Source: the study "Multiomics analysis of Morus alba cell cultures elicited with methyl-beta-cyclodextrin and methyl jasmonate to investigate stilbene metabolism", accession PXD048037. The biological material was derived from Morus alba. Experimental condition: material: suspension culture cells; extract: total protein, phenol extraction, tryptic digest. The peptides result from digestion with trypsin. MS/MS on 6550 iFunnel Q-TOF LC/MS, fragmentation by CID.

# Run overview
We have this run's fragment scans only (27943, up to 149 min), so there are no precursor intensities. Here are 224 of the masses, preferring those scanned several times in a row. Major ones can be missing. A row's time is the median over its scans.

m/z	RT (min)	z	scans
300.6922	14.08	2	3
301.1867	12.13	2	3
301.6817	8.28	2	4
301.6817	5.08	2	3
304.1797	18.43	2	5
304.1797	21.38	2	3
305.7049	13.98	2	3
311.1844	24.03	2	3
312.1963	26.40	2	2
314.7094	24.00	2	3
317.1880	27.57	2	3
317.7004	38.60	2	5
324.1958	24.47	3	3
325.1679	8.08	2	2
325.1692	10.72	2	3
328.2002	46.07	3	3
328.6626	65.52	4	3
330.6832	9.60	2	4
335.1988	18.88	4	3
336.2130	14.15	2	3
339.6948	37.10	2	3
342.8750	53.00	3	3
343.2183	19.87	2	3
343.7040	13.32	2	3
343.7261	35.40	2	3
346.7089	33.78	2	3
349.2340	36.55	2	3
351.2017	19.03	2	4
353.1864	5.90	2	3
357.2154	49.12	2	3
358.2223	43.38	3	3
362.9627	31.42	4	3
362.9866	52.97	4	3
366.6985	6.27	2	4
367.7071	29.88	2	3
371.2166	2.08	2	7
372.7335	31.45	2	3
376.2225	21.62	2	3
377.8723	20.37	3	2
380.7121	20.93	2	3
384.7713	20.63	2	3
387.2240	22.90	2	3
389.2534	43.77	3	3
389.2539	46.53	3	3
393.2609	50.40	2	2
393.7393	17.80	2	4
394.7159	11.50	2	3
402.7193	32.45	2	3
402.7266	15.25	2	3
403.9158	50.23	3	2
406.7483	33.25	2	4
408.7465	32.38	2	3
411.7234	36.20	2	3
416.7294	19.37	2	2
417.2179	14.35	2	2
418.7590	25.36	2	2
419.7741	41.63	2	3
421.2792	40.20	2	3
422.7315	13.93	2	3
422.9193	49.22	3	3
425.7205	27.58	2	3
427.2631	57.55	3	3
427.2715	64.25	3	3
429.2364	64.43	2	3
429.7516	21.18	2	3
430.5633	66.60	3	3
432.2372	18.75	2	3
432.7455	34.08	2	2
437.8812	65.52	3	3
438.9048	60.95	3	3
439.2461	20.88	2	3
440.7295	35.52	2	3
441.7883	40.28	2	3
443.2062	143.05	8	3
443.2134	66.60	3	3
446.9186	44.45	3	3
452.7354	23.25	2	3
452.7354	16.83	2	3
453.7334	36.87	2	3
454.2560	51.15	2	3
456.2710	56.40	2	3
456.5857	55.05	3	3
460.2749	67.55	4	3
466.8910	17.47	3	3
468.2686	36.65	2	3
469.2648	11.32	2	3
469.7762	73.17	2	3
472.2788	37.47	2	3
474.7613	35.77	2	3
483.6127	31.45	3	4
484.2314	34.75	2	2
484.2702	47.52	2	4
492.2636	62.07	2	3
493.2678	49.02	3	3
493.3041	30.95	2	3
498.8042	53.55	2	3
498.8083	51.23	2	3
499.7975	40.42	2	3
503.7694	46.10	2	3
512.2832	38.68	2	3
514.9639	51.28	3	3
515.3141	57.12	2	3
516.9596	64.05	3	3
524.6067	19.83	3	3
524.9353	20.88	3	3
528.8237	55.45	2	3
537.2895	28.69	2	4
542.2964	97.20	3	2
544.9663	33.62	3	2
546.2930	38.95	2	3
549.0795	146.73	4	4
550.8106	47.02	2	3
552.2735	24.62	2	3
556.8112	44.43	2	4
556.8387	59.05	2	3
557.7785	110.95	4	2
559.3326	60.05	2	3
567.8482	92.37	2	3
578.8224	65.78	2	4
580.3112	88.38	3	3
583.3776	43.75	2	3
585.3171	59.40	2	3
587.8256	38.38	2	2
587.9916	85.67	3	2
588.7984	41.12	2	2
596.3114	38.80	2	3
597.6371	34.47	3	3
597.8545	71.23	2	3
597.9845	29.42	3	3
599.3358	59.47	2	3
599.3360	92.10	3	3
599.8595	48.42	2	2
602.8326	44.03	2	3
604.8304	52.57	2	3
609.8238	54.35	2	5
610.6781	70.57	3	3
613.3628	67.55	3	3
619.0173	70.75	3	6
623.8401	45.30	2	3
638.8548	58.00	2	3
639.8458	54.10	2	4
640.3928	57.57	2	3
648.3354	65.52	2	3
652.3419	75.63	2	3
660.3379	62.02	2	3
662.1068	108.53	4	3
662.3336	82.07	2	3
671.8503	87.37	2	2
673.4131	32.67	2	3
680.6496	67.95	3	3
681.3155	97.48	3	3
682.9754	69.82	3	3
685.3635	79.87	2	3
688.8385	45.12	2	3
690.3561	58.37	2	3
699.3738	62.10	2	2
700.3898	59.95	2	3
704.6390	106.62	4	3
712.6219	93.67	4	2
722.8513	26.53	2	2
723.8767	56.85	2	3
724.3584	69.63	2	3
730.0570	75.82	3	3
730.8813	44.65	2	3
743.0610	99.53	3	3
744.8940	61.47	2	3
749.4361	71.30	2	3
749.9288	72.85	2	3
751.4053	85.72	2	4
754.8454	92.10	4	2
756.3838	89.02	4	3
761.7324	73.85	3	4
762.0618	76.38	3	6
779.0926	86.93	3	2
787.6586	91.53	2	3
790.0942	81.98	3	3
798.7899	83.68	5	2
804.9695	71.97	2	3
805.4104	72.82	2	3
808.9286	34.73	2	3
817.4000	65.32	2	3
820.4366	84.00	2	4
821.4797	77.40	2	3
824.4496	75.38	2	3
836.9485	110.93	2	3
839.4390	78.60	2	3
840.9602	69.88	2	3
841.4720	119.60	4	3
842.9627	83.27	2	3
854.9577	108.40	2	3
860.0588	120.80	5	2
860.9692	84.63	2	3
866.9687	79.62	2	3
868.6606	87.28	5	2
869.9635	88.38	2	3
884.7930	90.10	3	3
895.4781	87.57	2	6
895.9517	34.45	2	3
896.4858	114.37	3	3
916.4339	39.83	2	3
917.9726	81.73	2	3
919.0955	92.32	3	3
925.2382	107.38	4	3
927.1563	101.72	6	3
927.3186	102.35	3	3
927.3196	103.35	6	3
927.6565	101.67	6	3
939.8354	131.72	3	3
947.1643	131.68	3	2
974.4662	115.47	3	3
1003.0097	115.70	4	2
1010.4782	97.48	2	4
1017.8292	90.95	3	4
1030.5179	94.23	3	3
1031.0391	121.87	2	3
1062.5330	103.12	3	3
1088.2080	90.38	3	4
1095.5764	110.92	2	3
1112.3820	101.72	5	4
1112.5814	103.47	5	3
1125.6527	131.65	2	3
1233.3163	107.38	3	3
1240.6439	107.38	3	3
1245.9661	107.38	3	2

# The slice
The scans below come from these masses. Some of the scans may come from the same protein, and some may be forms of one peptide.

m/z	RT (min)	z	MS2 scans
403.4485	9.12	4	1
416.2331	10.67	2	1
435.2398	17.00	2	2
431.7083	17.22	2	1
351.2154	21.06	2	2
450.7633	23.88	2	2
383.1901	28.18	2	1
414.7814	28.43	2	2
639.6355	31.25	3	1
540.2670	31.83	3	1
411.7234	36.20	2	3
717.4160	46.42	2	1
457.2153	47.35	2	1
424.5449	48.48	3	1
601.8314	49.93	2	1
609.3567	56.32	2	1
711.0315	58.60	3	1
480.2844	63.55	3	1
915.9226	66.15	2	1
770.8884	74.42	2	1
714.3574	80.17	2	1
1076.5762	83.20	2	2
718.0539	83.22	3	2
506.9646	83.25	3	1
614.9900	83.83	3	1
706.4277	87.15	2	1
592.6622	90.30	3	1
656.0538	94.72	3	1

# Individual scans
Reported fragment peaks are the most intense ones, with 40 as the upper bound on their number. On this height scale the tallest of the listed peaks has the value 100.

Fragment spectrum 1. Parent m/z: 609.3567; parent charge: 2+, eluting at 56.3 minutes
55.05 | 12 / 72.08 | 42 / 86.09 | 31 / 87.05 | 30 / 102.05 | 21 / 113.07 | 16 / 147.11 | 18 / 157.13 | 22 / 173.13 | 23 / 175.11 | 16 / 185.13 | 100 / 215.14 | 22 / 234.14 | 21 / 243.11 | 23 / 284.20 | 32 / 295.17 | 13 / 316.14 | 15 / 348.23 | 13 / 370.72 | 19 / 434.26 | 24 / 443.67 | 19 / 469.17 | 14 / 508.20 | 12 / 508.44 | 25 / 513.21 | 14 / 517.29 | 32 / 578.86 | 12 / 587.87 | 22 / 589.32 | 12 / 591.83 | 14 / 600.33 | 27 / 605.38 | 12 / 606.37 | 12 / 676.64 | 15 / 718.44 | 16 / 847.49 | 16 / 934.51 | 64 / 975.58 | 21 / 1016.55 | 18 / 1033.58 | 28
Matches:
1. ALVSELK(carb)SISK (very likely, 90%)
Annotated peaks:
y1	147.11
y2	234.14
y4	434.26
y6	718.44
y7	847.49
y8	934.51
y9	1033.58
y9^2	517.29
b2	185.13
b3	284.20
y9-NH3	1016.55
a2	157.13
imm(V)	72.08
imm(L/I)	86.09
imm(E)	102.05

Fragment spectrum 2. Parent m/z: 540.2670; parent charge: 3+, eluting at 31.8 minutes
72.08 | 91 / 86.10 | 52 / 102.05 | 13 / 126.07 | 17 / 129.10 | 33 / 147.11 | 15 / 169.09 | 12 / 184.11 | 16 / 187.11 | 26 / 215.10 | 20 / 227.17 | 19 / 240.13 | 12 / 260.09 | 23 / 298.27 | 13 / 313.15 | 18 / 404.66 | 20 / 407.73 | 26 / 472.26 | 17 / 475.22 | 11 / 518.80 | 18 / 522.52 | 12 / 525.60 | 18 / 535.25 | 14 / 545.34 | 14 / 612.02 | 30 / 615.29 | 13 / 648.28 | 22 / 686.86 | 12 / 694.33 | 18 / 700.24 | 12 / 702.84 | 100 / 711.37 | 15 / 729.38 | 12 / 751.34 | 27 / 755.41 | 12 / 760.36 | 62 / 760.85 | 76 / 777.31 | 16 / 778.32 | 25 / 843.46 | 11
Matches:
1. VDGIKDTLENEEEK (very likely, 90%)
Annotated peaks:
y5	648.28
y6	777.31
y12^2	702.84
y13^2	760.36
b2	215.10
b7	729.38
y12-NH3^2	694.33
y13-H2O^2	751.34
b7-H2O	711.37
a2	187.11
imm(V)	72.08
imm(L/I)	86.10
imm(E)	102.05

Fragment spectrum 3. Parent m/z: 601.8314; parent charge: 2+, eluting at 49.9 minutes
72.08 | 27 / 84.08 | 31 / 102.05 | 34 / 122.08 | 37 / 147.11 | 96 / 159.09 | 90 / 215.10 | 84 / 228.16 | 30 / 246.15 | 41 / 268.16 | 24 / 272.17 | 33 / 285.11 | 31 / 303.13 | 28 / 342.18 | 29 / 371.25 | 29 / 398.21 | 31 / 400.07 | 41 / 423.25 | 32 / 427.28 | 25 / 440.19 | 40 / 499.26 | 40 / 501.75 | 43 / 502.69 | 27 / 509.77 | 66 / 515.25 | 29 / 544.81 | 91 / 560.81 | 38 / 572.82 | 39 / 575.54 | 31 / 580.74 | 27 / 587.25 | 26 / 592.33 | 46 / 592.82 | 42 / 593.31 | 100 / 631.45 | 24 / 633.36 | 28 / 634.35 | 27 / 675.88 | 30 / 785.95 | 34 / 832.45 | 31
Matches:
1. ALWQASLNATK (near certain, 98%)
Annotated peaks:
y1	147.11
y6	633.36
y8	832.45
y9^2	509.77
b4	499.26
precursor-H2O^2	592.82
precursor-NH3^2	593.31
imm(K-NH3)	84.08
imm(W)	159.09

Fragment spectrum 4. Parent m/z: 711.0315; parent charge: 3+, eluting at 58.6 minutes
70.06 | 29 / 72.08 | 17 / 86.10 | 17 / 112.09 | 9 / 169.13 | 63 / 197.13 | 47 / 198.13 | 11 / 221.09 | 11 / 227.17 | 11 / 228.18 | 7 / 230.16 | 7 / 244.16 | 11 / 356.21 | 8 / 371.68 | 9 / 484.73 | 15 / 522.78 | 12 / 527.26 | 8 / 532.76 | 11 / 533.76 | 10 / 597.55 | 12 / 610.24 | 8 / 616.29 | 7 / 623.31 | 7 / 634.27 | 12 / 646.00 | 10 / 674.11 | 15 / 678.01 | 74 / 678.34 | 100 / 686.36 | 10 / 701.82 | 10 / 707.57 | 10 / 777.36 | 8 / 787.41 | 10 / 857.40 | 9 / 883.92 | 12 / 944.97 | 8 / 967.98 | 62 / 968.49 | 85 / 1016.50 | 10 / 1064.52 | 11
Matches:
1. VPPAVNQVEC(cam)HLTWQQPK (very likely, 90%)
Annotated peaks:
y2	244.16
y5	686.36
y6	787.41
y14^2	883.92
y16^2	967.98
y17^2	1016.50
y17^3	678.01
b2	197.13
b11^2	616.29
a2	169.13
imm(P)	70.06
imm(V)	72.08
imm(L/I)	86.10
y17^3 iso1	678.34
y16^2 iso1	968.49

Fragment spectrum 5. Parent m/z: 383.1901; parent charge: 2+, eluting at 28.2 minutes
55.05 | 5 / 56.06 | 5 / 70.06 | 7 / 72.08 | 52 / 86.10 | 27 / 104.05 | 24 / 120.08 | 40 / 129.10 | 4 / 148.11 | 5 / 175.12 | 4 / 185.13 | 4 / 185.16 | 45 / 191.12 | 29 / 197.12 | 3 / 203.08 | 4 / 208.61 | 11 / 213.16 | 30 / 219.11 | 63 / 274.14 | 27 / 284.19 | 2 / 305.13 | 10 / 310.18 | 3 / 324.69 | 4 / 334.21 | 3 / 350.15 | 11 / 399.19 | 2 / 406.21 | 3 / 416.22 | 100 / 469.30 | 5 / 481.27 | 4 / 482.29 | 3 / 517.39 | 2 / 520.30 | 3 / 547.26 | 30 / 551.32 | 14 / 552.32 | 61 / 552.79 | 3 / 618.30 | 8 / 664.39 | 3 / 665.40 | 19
Matches:
1. FAMPSGR (very likely, 90%)
Annotated peaks:
y1	175.12
y4	416.22
y4^2	208.61
y5	547.26
y5^2	274.14
y6	618.30
b2	219.11
b3	350.15
y4-NH3	399.19
a2	191.12
imm(P)	70.06
imm(M)	104.05
imm(F)	120.08

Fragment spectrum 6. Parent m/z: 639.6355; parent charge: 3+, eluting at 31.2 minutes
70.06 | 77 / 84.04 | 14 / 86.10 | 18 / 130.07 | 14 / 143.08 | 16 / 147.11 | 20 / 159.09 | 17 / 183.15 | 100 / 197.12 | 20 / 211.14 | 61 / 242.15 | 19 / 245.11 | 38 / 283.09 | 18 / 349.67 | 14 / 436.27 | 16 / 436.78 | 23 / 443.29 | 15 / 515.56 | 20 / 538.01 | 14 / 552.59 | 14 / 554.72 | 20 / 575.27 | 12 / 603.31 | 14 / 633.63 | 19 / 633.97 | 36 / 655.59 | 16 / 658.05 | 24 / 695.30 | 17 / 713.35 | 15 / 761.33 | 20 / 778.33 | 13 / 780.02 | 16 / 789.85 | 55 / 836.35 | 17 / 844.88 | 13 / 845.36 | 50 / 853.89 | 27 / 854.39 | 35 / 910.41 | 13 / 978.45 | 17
Matches:
1. PIQGDWNGAGAHTNYSTK (likely, 80%)
Annotated peaks:
y1	147.11
y6	713.35
y9	978.45
y14^2	761.33
y15^2	789.85
y16^2	853.89
y17^2	910.41
b2	211.14
y13-NH3^2	695.30
y16-H2O^2	844.88
y16-NH3^2	845.36
a2	183.15
precursor-H2O^3	633.63
precursor-NH3^3	633.97
int(IQ)	242.15
imm(P)	70.06
imm(Q-NH3)	84.04
imm(L/I)	86.10
imm(W)	159.09
y16^2 iso1	854.39

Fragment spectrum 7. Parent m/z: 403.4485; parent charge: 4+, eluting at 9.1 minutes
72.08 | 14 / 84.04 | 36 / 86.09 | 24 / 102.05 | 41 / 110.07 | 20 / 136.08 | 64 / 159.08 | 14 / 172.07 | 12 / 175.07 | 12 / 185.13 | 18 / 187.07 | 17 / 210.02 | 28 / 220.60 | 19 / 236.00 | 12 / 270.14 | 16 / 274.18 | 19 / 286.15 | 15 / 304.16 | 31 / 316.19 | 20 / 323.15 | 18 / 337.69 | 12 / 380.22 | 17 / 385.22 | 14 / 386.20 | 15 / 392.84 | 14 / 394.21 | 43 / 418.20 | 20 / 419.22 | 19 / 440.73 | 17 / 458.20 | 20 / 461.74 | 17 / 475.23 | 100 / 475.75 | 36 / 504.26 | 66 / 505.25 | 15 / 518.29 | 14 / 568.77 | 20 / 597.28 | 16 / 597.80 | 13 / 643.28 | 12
Matches:
1. HKEHIAAYGEGNER (very likely, 90%)
Annotated peaks:
y2	304.16
y3	418.20
y4	475.23
b7^2	394.21
b8^2	475.75
b9^2	504.26
b10^2	568.77
b11^2	597.28
y2-H2O	286.15
y4-NH3	458.20
y6-H2O	643.28
int(GN)	172.07
int(IA)	185.13
int(IAAY)	419.22
imm(L/I)	86.09
imm(E)	102.05
imm(H)	110.07
imm(Y)	136.08

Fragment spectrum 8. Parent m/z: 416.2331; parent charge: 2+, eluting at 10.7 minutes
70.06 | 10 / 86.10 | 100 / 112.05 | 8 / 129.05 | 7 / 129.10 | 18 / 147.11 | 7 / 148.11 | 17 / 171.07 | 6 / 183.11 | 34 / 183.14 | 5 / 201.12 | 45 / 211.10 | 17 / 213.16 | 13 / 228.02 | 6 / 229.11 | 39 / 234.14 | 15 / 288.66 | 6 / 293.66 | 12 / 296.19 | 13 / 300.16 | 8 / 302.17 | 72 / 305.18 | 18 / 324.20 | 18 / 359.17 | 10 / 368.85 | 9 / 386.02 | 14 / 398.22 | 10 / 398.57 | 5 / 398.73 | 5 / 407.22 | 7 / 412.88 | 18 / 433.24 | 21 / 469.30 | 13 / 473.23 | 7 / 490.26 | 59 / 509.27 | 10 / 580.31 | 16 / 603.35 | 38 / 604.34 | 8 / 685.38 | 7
Matches:
1. EVLGQASK (near certain, 99%)
Annotated peaks:
y1	147.11
y2	234.14
y3	305.18
y4	433.24
y5	490.26
y6	603.35
y6^2	302.17
b2	229.11
y1-H2O	129.10
y5-NH3	473.23
y6-NH3^2	293.66
y7-NH3	685.38
b2-H2O	211.10
b3-H2O	324.20
b5-H2O	509.27
b6-H2O	580.31
a2	201.12
precursor-H2O^2	407.22
imm(L/I)	86.10

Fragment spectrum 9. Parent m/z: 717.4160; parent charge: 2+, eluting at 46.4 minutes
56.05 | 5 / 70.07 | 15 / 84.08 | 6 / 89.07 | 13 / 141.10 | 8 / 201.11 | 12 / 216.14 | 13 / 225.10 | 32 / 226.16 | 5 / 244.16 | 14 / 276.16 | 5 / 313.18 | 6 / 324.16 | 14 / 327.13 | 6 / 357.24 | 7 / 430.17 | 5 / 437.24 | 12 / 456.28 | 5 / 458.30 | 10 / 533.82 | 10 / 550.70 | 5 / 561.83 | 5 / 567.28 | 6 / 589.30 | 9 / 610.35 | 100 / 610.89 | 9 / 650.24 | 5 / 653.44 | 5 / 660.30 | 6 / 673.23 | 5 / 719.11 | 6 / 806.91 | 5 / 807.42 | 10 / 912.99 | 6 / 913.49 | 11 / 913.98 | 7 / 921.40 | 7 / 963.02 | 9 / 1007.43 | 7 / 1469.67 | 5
Matches:
1. TLPGPVTDPAKLPK (very likely, 90%)
Annotated peaks:
y2	244.16
y3	357.24
y6	653.44
y11^2	561.83
y12^2	610.35
y2-H2O	226.16
int(PGPVTD)	567.28
imm(P)	70.07

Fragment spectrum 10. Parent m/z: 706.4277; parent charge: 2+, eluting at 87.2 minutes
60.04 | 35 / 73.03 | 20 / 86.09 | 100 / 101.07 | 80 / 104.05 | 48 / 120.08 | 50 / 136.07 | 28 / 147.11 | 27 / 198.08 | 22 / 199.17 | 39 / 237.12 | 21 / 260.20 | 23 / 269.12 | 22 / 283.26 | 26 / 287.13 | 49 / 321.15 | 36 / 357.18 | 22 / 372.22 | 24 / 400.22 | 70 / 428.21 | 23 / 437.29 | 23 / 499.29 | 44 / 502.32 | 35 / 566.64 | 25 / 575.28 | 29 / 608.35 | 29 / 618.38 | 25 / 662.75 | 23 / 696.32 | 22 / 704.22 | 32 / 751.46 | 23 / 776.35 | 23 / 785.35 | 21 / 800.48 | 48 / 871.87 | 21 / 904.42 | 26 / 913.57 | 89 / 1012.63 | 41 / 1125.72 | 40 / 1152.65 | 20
Matches:
1. ASQLVLNAIEILK (near certain, 99%)
Annotated peaks:
y2	260.20
y4	502.32
y7	800.48
y8	913.57
y9	1012.63
y10	1125.72
b3	287.13
b4	400.22
b5	499.29
b11	1152.65
b3-H2O	269.12
imm(L/I)	86.09
imm(Q)	101.07

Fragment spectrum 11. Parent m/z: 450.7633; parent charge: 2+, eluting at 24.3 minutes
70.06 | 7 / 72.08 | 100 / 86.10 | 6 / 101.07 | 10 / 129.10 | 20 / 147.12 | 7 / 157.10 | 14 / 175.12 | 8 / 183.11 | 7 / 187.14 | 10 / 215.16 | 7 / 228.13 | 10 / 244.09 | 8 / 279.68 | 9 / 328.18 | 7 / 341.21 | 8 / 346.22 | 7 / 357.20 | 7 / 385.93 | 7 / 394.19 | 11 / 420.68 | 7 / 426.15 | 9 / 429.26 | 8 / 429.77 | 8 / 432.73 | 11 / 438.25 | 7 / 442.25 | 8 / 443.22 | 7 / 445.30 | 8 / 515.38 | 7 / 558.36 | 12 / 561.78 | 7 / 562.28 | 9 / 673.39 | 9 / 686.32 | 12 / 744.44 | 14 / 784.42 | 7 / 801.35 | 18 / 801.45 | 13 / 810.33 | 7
Matches:
1. VGADIVK(carb)R (very likely, 90%)
Annotated peaks:
y1	175.12
y2	346.22
y3	445.30
y4	558.36
y5	673.39
y6	744.44
y7	801.45
b2	157.10
b3	228.13
y7-NH3	784.42
precursor-NH3^2	442.25
imm(V)	72.08
imm(L/I)	86.10

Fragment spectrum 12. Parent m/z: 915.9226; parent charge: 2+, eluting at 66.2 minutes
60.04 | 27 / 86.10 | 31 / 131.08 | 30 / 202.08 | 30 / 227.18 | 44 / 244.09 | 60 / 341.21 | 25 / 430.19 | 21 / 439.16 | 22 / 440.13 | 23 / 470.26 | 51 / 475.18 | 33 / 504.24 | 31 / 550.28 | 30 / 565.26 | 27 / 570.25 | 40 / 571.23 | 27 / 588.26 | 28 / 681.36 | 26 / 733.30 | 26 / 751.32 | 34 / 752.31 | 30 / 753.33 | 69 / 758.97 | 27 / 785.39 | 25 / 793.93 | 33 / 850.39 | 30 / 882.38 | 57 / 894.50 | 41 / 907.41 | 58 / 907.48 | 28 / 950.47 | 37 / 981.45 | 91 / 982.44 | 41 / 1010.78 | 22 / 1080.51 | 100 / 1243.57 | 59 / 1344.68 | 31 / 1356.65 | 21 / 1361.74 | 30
Matches:
1. SADNSLYVVEGMQFDR (very likely, 90%)
Annotated peaks:
y4	565.26
y6	753.33
y7	882.38
y8	981.45
y9	1080.51
y10	1243.57
y11	1356.65
b5	475.18
b6	588.26
b7	751.32
b8	850.39
b6-H2O	570.25
b6-NH3	571.23
b7-H2O	733.30
a2	131.08
precursor-NH3^2	907.41
int(DNSL)	430.19
imm(S)	60.04
imm(L/I)	86.10

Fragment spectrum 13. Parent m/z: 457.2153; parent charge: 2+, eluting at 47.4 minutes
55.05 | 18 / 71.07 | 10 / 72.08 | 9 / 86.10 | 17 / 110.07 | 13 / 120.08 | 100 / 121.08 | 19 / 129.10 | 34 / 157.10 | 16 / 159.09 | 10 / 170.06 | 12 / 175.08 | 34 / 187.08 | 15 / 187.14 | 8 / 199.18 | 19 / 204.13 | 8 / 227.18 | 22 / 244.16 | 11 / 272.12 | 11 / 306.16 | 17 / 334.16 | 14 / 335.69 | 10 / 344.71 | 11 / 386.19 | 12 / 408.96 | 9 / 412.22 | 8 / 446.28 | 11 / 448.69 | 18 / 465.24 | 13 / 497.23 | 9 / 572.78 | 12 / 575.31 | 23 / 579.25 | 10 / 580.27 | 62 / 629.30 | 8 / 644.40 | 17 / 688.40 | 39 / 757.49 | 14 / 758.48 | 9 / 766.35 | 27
Matches:
1. FWDNFGK (near certain, 98%)
Annotated peaks:
y2	204.13
y4	465.24
y5	580.27
y6	766.35
b2	334.16
y1-H2O	129.10
a2	306.16
precursor-NH3^2	448.69
imm(F)	120.08
imm(W)	159.09
imm(F) iso1	121.08

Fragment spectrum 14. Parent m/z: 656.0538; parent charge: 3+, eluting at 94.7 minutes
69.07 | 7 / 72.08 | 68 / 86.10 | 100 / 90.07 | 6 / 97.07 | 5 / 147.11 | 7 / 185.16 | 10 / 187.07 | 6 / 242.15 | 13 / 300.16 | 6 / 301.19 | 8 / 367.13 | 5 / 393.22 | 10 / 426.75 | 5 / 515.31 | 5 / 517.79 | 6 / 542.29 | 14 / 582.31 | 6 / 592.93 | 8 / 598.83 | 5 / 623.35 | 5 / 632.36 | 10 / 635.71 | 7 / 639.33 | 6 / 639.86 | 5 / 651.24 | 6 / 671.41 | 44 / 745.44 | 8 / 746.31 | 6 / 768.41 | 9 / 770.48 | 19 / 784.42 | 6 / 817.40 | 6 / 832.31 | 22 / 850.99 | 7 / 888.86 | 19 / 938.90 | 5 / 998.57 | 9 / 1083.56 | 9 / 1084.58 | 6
Matches:
1. LQTGVNK(carb)LADLVGVTLGPK (likely, 80%)
Annotated peaks:
y1	147.11
y3	301.19
y5	515.31
y7	671.41
y8	770.48
y10	998.57
b2	242.15
b7	784.42
b10	1083.56
b10^2	542.29
b11^2	598.83
b12-NH3^2	639.86
b15-NH3^2	768.41
int(LAD)	300.16
imm(V)	72.08
imm(L/I)	86.10

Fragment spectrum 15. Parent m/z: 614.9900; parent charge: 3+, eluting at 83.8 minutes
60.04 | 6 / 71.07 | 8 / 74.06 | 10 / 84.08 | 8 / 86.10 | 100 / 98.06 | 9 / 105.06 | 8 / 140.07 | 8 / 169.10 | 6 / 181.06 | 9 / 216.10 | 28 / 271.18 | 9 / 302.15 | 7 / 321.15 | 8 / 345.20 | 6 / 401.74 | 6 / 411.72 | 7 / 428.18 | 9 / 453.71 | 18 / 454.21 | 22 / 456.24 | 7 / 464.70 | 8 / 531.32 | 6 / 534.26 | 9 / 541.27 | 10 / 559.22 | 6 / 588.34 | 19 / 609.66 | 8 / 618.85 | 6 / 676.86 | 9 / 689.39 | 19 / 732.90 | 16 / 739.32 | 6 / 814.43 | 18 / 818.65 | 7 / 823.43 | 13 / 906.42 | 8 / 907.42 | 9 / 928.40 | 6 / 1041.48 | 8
Matches:
1. SQYLDDIAILTGGTVVR with a sodium ion in place of a proton (+21.982 Da) (unlocalised) (very likely, 90%)
Annotated peaks:
y5	531.32
y6	588.34
y7	689.39
y7^2	345.20
y8^2	401.74
y12^2	618.85
y14^2	732.90
y15^2	814.43
b2	216.10
b8	928.40
b9	1041.48
a1	60.04
imm(T)	74.06
imm(L/I)	86.10

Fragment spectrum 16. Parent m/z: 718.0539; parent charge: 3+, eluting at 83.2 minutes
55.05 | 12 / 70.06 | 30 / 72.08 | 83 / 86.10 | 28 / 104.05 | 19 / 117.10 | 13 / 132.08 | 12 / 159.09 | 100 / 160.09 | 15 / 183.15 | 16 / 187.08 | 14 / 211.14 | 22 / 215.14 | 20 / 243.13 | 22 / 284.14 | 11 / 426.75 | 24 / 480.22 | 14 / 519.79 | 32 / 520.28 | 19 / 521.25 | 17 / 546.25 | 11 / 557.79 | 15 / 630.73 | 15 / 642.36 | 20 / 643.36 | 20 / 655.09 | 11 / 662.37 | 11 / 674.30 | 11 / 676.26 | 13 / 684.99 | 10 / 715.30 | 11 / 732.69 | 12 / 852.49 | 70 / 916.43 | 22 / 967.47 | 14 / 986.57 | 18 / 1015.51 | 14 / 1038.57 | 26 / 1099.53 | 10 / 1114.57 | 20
Matches:
1. EIVQGPYEVVWPLPANVNK (very likely, 90%)
Annotated peaks:
y6	642.36
y8	852.49
y8^2	426.75
y9	1038.57
y9^2	519.79
b2	243.13
b8	916.43
b9	1015.51
b10	1114.57
a2	215.14
int(WP)	284.14
imm(P)	70.06
imm(V)	72.08
imm(L/I)	86.10
imm(W)	159.09
imm(W) iso1	160.09

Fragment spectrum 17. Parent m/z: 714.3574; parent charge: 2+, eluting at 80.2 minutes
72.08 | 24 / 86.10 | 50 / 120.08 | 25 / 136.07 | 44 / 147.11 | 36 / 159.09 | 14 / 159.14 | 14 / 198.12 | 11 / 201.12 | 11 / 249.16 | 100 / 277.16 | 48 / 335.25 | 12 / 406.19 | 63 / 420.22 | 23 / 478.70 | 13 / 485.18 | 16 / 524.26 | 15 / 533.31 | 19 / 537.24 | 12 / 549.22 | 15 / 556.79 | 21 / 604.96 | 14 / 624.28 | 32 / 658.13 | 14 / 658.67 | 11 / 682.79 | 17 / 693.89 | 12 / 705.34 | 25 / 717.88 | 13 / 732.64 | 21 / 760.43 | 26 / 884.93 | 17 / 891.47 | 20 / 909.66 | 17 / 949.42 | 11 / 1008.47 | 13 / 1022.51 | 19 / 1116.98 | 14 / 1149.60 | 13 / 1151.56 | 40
Matches:
1. IYEMMGVALSWK (near certain, 99%)
Annotated peaks:
y1	147.11
y3	420.22
y4	533.31
y7	760.43
y8	891.47
y9	1022.51
y10	1151.56
b2	277.16
b3	406.19
b4	537.24
b9	1008.47
a2	249.16
precursor-H2O^2	705.34
imm(V)	72.08
imm(L/I)	86.10
imm(Y)	136.07
imm(W)	159.09

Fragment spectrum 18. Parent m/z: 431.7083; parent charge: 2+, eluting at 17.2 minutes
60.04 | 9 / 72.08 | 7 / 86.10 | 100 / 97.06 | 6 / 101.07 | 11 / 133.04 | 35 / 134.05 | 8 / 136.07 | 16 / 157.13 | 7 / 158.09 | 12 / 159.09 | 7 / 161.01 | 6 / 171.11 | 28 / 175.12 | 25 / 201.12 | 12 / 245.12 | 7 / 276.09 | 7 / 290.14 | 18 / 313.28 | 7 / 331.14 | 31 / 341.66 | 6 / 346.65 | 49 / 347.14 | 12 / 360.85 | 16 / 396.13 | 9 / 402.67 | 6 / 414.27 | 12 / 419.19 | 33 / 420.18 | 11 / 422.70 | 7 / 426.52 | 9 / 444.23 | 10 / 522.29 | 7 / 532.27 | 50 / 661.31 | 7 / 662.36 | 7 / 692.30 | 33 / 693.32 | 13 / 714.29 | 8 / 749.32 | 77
Matches:
1. LGC(cam)IEDR (near certain, 99%)
Annotated peaks:
y2	290.14
y3	419.19
y4	532.27
y5	692.30
y5^2	346.65
y6	749.32
b3	331.14
b4	444.23
y1-NH3	158.09
precursor-H2O^2	422.70
imm(L/I)	86.10
imm(C(cam))	133.04

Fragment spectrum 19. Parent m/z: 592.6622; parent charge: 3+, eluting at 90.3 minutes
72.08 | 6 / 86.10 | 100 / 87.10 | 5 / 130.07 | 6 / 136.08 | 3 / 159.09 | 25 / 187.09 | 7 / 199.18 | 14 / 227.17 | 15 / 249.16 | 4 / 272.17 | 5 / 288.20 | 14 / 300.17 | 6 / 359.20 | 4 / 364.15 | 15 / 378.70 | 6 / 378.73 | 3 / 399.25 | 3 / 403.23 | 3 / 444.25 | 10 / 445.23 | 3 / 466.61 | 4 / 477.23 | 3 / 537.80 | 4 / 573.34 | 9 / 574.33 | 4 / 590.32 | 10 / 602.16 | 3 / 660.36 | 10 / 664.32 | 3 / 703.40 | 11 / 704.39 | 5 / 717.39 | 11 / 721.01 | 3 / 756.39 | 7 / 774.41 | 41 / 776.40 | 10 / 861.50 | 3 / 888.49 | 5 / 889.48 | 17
Matches:
1. IIAEYIWIGGSGLDLR (near certain, 99%)
Annotated peaks:
y2	288.20
y3	403.23
y5	573.34
y6	660.36
y7	717.39
y7^2	359.20
y8	774.41
y9^2	444.25
b2	227.17
b5	590.32
b6	703.40
b7	889.48
y8-H2O	756.39
y8-H2O^2	378.70
a2	199.18
precursor^2	888.49
int(IW-CO)	272.17
int(IW)	300.17
int(AEY)	364.15
imm(L/I)	86.10
imm(Y)	136.08
imm(W)	159.09

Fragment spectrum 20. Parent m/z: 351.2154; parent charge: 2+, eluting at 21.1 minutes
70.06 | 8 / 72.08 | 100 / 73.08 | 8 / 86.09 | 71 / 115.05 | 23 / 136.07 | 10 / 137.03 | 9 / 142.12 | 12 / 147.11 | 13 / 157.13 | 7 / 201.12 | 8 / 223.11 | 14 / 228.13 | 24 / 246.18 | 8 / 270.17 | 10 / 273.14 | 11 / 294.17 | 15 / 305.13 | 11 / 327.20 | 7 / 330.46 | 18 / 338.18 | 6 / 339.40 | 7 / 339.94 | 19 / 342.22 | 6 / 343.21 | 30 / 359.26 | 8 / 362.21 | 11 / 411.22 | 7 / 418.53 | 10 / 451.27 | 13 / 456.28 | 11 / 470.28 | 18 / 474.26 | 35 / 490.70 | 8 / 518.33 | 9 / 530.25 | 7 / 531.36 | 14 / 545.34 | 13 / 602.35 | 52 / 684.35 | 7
Matches:
1. VGADIVK (toss-up, 50%)
2. VGADLVK (toss-up, 50%)
Annotated peaks (top candidate):
y1	147.11
y2	246.18
y3	359.26
y5	545.34
y6	602.35
b3	228.13
y4-H2O	456.28
imm(V)	72.08
imm(L/I)	86.09
imm(V) iso1	73.08

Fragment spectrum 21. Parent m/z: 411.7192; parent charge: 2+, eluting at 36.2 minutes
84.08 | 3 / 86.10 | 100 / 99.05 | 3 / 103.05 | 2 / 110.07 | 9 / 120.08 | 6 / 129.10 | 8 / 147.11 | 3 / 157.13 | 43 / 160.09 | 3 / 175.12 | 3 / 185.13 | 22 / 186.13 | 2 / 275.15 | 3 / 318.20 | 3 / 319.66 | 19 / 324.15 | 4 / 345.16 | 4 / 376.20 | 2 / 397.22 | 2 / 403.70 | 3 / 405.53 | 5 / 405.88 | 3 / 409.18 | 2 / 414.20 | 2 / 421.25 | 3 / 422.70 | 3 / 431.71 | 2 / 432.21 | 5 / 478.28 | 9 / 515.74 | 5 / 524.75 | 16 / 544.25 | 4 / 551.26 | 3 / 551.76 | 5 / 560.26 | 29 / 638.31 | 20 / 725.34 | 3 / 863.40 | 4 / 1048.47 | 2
Matches:
1. ALC(cam)GFVR (very likely, 95%)
Annotated peaks:
y1	175.12
y3	421.25
y4	478.28
y5	638.31
y5^2	319.66
y6^2	376.20
b2	185.13
b3	345.16
a2	157.13
imm(L/I)	86.10
imm(F)	120.08

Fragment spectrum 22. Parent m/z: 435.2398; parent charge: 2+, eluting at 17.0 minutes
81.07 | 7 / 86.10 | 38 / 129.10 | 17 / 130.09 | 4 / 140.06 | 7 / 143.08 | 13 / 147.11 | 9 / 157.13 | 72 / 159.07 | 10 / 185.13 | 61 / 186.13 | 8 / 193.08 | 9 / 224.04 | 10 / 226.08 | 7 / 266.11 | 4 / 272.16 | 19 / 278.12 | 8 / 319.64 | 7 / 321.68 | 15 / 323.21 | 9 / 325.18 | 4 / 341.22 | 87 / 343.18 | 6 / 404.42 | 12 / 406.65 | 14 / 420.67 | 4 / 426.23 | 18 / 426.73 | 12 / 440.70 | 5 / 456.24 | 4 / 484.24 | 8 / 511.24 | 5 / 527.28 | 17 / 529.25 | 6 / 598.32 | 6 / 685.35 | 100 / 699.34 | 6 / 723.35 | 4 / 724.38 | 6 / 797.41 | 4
Matches:
1. ALSAADPPK (near certain, 99%)
Annotated peaks:
y1	147.11
y3	341.22
y4	456.24
y5	527.28
y6	598.32
y7	685.35
y7^2	343.18
b2	185.13
b3	272.16
b6	529.25
b8	723.35
y1-H2O	129.10
b4-H2O	325.18
b6-H2O	511.24
a2	157.13
precursor-H2O^2	426.23
precursor-NH3^2	426.73
int(AA)	143.08
imm(L/I)	86.10

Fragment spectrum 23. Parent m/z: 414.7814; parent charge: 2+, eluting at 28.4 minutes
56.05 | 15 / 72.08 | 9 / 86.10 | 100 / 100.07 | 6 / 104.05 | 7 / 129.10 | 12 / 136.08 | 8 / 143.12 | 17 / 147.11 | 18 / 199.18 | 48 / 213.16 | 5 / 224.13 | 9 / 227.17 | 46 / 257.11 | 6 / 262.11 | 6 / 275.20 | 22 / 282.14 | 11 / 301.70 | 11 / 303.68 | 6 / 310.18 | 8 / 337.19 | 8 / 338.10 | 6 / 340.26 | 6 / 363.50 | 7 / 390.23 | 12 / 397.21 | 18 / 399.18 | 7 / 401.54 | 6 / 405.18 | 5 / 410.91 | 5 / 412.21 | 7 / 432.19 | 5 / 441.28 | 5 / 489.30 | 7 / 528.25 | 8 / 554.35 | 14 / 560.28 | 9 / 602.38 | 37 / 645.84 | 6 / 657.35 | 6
Matches:
1. LLLVDKK (near certain, 98%)
Annotated peaks:
y1	147.11
y2	275.20
y3	390.23
y4	489.30
y5	602.38
y5^2	301.70
b2	227.17
b3	340.26
b5	554.35
y1-H2O	129.10
a2	199.18
imm(V)	72.08
imm(L/I)	86.10

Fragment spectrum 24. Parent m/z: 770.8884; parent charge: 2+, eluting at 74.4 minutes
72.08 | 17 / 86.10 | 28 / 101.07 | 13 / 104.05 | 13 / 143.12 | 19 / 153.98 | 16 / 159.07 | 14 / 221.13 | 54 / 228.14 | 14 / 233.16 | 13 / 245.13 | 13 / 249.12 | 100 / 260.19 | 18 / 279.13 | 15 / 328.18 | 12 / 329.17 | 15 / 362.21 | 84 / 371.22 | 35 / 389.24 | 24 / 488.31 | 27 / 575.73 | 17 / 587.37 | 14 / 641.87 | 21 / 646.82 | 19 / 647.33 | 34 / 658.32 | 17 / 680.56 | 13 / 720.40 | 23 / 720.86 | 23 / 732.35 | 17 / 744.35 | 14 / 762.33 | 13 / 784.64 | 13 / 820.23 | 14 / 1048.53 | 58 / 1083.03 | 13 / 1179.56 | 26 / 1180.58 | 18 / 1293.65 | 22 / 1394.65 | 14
Matches:
1. TFLMSDC(cam)VVVEIK (near certain, 99%)
Annotated peaks:
y2	260.19
y3	389.24
y4	488.31
y5	587.37
y9	1048.53
y10	1179.56
y11^2	646.82
b2	249.12
b3	362.21
b12	1394.65
y3-H2O	371.22
a2	221.13
imm(V)	72.08
imm(L/I)	86.10
imm(M)	104.05

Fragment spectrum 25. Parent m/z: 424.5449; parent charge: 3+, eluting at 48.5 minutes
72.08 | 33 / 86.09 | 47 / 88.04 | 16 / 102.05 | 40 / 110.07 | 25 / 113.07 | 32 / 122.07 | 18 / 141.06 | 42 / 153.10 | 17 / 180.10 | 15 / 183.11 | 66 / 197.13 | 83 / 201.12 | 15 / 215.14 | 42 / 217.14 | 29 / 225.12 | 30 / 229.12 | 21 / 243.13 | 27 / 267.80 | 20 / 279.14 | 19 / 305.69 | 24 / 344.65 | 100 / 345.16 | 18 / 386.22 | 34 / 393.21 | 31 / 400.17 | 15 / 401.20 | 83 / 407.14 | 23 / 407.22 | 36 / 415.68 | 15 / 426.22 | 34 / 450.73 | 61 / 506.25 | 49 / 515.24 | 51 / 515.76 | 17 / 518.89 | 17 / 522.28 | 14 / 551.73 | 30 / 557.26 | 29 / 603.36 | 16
Matches:
1. ELEVLMMHNR (near certain, 98%)
Annotated peaks:
y3	426.22
y4	557.26
y4^2	279.14
y5^2	344.65
y6^2	401.20
y7^2	450.73
y8^2	515.24
b2	243.13
y8-H2O^2	506.25
b2-H2O	225.12
a1	102.05
a2	215.14
int(EV-CO)	201.12
int(EV)	229.12
imm(V)	72.08
imm(L/I)	86.09
imm(H)	110.07

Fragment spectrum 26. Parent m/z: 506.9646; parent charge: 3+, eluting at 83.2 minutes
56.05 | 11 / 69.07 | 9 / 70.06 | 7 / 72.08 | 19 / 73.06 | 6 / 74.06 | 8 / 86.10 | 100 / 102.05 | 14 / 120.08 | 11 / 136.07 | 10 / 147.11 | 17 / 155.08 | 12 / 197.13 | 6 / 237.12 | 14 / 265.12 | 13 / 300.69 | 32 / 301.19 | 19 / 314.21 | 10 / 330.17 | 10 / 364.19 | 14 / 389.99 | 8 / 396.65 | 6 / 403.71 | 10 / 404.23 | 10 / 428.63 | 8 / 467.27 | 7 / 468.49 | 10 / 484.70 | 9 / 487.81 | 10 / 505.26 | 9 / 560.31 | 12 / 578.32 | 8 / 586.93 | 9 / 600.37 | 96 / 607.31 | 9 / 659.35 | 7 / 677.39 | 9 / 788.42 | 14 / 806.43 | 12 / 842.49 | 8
Matches: no reliable match

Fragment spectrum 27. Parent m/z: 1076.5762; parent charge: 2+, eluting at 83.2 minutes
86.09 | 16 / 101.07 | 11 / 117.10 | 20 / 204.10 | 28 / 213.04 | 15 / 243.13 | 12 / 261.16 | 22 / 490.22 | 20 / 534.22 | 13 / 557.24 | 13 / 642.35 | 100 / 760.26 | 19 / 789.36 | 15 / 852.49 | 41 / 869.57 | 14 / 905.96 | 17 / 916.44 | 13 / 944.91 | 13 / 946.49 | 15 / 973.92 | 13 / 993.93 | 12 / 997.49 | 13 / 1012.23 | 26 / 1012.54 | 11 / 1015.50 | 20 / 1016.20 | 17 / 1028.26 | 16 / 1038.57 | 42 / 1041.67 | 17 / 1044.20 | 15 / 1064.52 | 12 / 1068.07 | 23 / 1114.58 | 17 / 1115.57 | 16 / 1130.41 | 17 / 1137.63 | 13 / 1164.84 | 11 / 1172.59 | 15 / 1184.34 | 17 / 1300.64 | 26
Same neutral mass as scan 16, in a different charge state and at about the same time. The peaks in common include that scan's b2, b8, b9, b10, y6, y8 and y9.
Matches:
1. EIVQGPYEVVWPLPANVNK (very likely, 90%)
Annotated peaks:
y2	261.16
y6	642.35
y8	852.49
y9	1038.57
y10	1137.63
y16^2	905.96
b2	243.13
b8	916.44
b9	1015.50
b10	1114.58
b11	1300.64
y17-H2O^2	946.49
b9-H2O	997.49
imm(L/I)	86.09
imm(Q)	101.07

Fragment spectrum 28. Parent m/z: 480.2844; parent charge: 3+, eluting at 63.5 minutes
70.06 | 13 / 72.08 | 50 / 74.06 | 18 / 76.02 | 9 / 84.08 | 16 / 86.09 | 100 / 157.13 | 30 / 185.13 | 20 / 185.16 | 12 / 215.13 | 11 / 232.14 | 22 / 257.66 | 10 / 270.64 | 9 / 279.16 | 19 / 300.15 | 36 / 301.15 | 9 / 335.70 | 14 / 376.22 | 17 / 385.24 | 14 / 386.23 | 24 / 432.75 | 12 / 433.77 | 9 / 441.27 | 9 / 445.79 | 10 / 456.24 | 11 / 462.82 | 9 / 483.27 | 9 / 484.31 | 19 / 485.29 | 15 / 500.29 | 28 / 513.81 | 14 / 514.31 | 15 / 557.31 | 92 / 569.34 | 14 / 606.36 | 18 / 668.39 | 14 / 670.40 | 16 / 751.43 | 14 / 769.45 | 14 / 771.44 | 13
Matches:
1. LADLVGVTLGPK(carb)GR (very likely, 90%)
Annotated peaks:
y2	232.14
y4	500.29
y5	557.31
y5^2	279.16
y6	670.40
y6^2	335.70
y7	771.44
y7^2	386.23
y10^2	513.81
b2	185.13
b3	300.15
b7	668.39
b8	769.45
y4-NH3	483.27
y5-NH3^2	270.64
b8-H2O	751.43
a2	157.13
imm(P)	70.06
imm(V)	72.08
imm(T)	74.06
imm(L/I)	86.09
y10^2 iso1	514.31

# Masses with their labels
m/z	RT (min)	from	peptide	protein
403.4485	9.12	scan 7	HKEHIAAYGEGNER	Glutamine synthetase (W9SNP7)
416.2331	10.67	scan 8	EVLGQASK	RuBisCO large subunit-binding protein subunit beta (W9QWD3)
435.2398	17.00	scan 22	ALSAADPPK	SHSP domain-containing protein (W9RLQ2)
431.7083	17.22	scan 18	LGC(cam)IEDR	Heat shock protein 90 (W9SBQ7)
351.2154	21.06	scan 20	VGADIVK (I or L uncertain)	RuBisCO large subunit-binding protein subunit beta (W9QWD3)
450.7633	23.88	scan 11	VGADIVK(carb)R	RuBisCO large subunit-binding protein subunit beta (W9QWD3)
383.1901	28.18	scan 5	FAMPSGR	SHSP domain-containing protein (W9RLQ2)
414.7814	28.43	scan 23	LLLVDKK	RuBisCO large subunit-binding protein subunit beta (W9QWD3)
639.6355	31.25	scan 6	PIQGDWNGAGAHTNYSTK (uncertain)	Glutamine synthetase (W9SNP7), if the peptide is right
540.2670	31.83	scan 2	VDGIKDTLENEEEK	a variant or close relative of RuBisCO large subunit-binding protein subunit beta (W9QWD3)
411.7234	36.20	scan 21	ALC(cam)GFVR	40S ribosomal protein S21 (W9R6P8)
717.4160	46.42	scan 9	TLPGPVTDPAKLPK	Glutamine synthetase (W9SNP7)
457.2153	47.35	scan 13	FWDNFGK	Heat shock protein 90 (W9SBQ7)
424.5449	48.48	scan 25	ELEVLMMHNR	60S ribosomal protein L32-1 (W9R6B8)
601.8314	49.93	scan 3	ALWQASLNATK	NADH:ubiquinone oxidoreductase intermediate-associated protein 30 domain-containing protein (W9RRQ8)
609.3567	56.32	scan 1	ALVSELK(carb)SISK	RuBisCO large subunit-binding protein subunit beta (W9QWD3)
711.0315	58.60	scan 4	VPPAVNQVEC(cam)HLTWQQPK	Aldo-keto reductase family 4 member C10 (W9QG57)
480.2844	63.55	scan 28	LADLVGVTLGPK(carb)GR	RuBisCO large subunit-binding protein subunit beta (W9QWD3)
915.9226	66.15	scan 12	SADNSLYVVEGMQFDR	RuBisCO large subunit-binding protein subunit beta (W9QWD3)
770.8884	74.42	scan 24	TFLMSDC(cam)VVVEIK	RuBisCO large subunit-binding protein subunit beta (W9QWD3)
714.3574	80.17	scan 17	IYEMMGVALSWK	Heat shock protein 90 (W9SBQ7)
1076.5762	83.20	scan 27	EIVQGPYEVVWPLPANVNK	SHSP domain-containing protein (W9RLQ2)
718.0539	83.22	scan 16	EIVQGPYEVVWPLPANVNK	SHSP domain-containing protein (W9RLQ2)
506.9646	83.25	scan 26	unlabelled	-
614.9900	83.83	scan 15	SQYLDDIAILTGGTVVR with a sodium ion in place of a proton (+21.982 Da); the site is not settled	RuBisCO large subunit-binding protein subunit beta (W9QWD3)
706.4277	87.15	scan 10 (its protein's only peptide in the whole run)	ASQLVLNAIEILK	DNA-directed RNA polymerase II subunit (W9RXZ5) (rests on one peptide)
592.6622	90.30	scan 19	IIAEYIWIGGSGLDLR	Glutamine synthetase (W9SNP7)
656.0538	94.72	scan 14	LQTGVNK(carb)LADLVGVTLGPK (uncertain)	RuBisCO large subunit-binding protein subunit beta (W9QWD3), if the peptide is right

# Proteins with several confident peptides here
- Scans 1, 2, 8, 11, 12, 15, 20, 23, 24 and 28: 10 peptides of RuBisCO large subunit-binding protein subunit beta (L484_002945, W9QWD3, Morus notabilis) or of its close relatives. Scan 14 may belong here too.
- Scans 5, 16, 22 and 27: 3 peptides of SHSP domain-containing protein (L484_020098, W9RLQ2, Morus notabilis). These scans cover residues 169-184 and 271-289 of its 308 residues.
- Scans 7, 9 and 19: 3 peptides of Glutamine synthetase (L484_001109, W9SNP7, Morus notabilis). These scans cover residues 19-34, 39-52 and 277-290 of its 327 residues. Scan 6 may belong here too.
- Scans 13, 17 and 18: 3 peptides of Heat shock protein 90 (L484_020019, W9SBQ7, Morus notabilis). These scans cover residues 501-507, 511-517 and 750-761 of its 795 residues.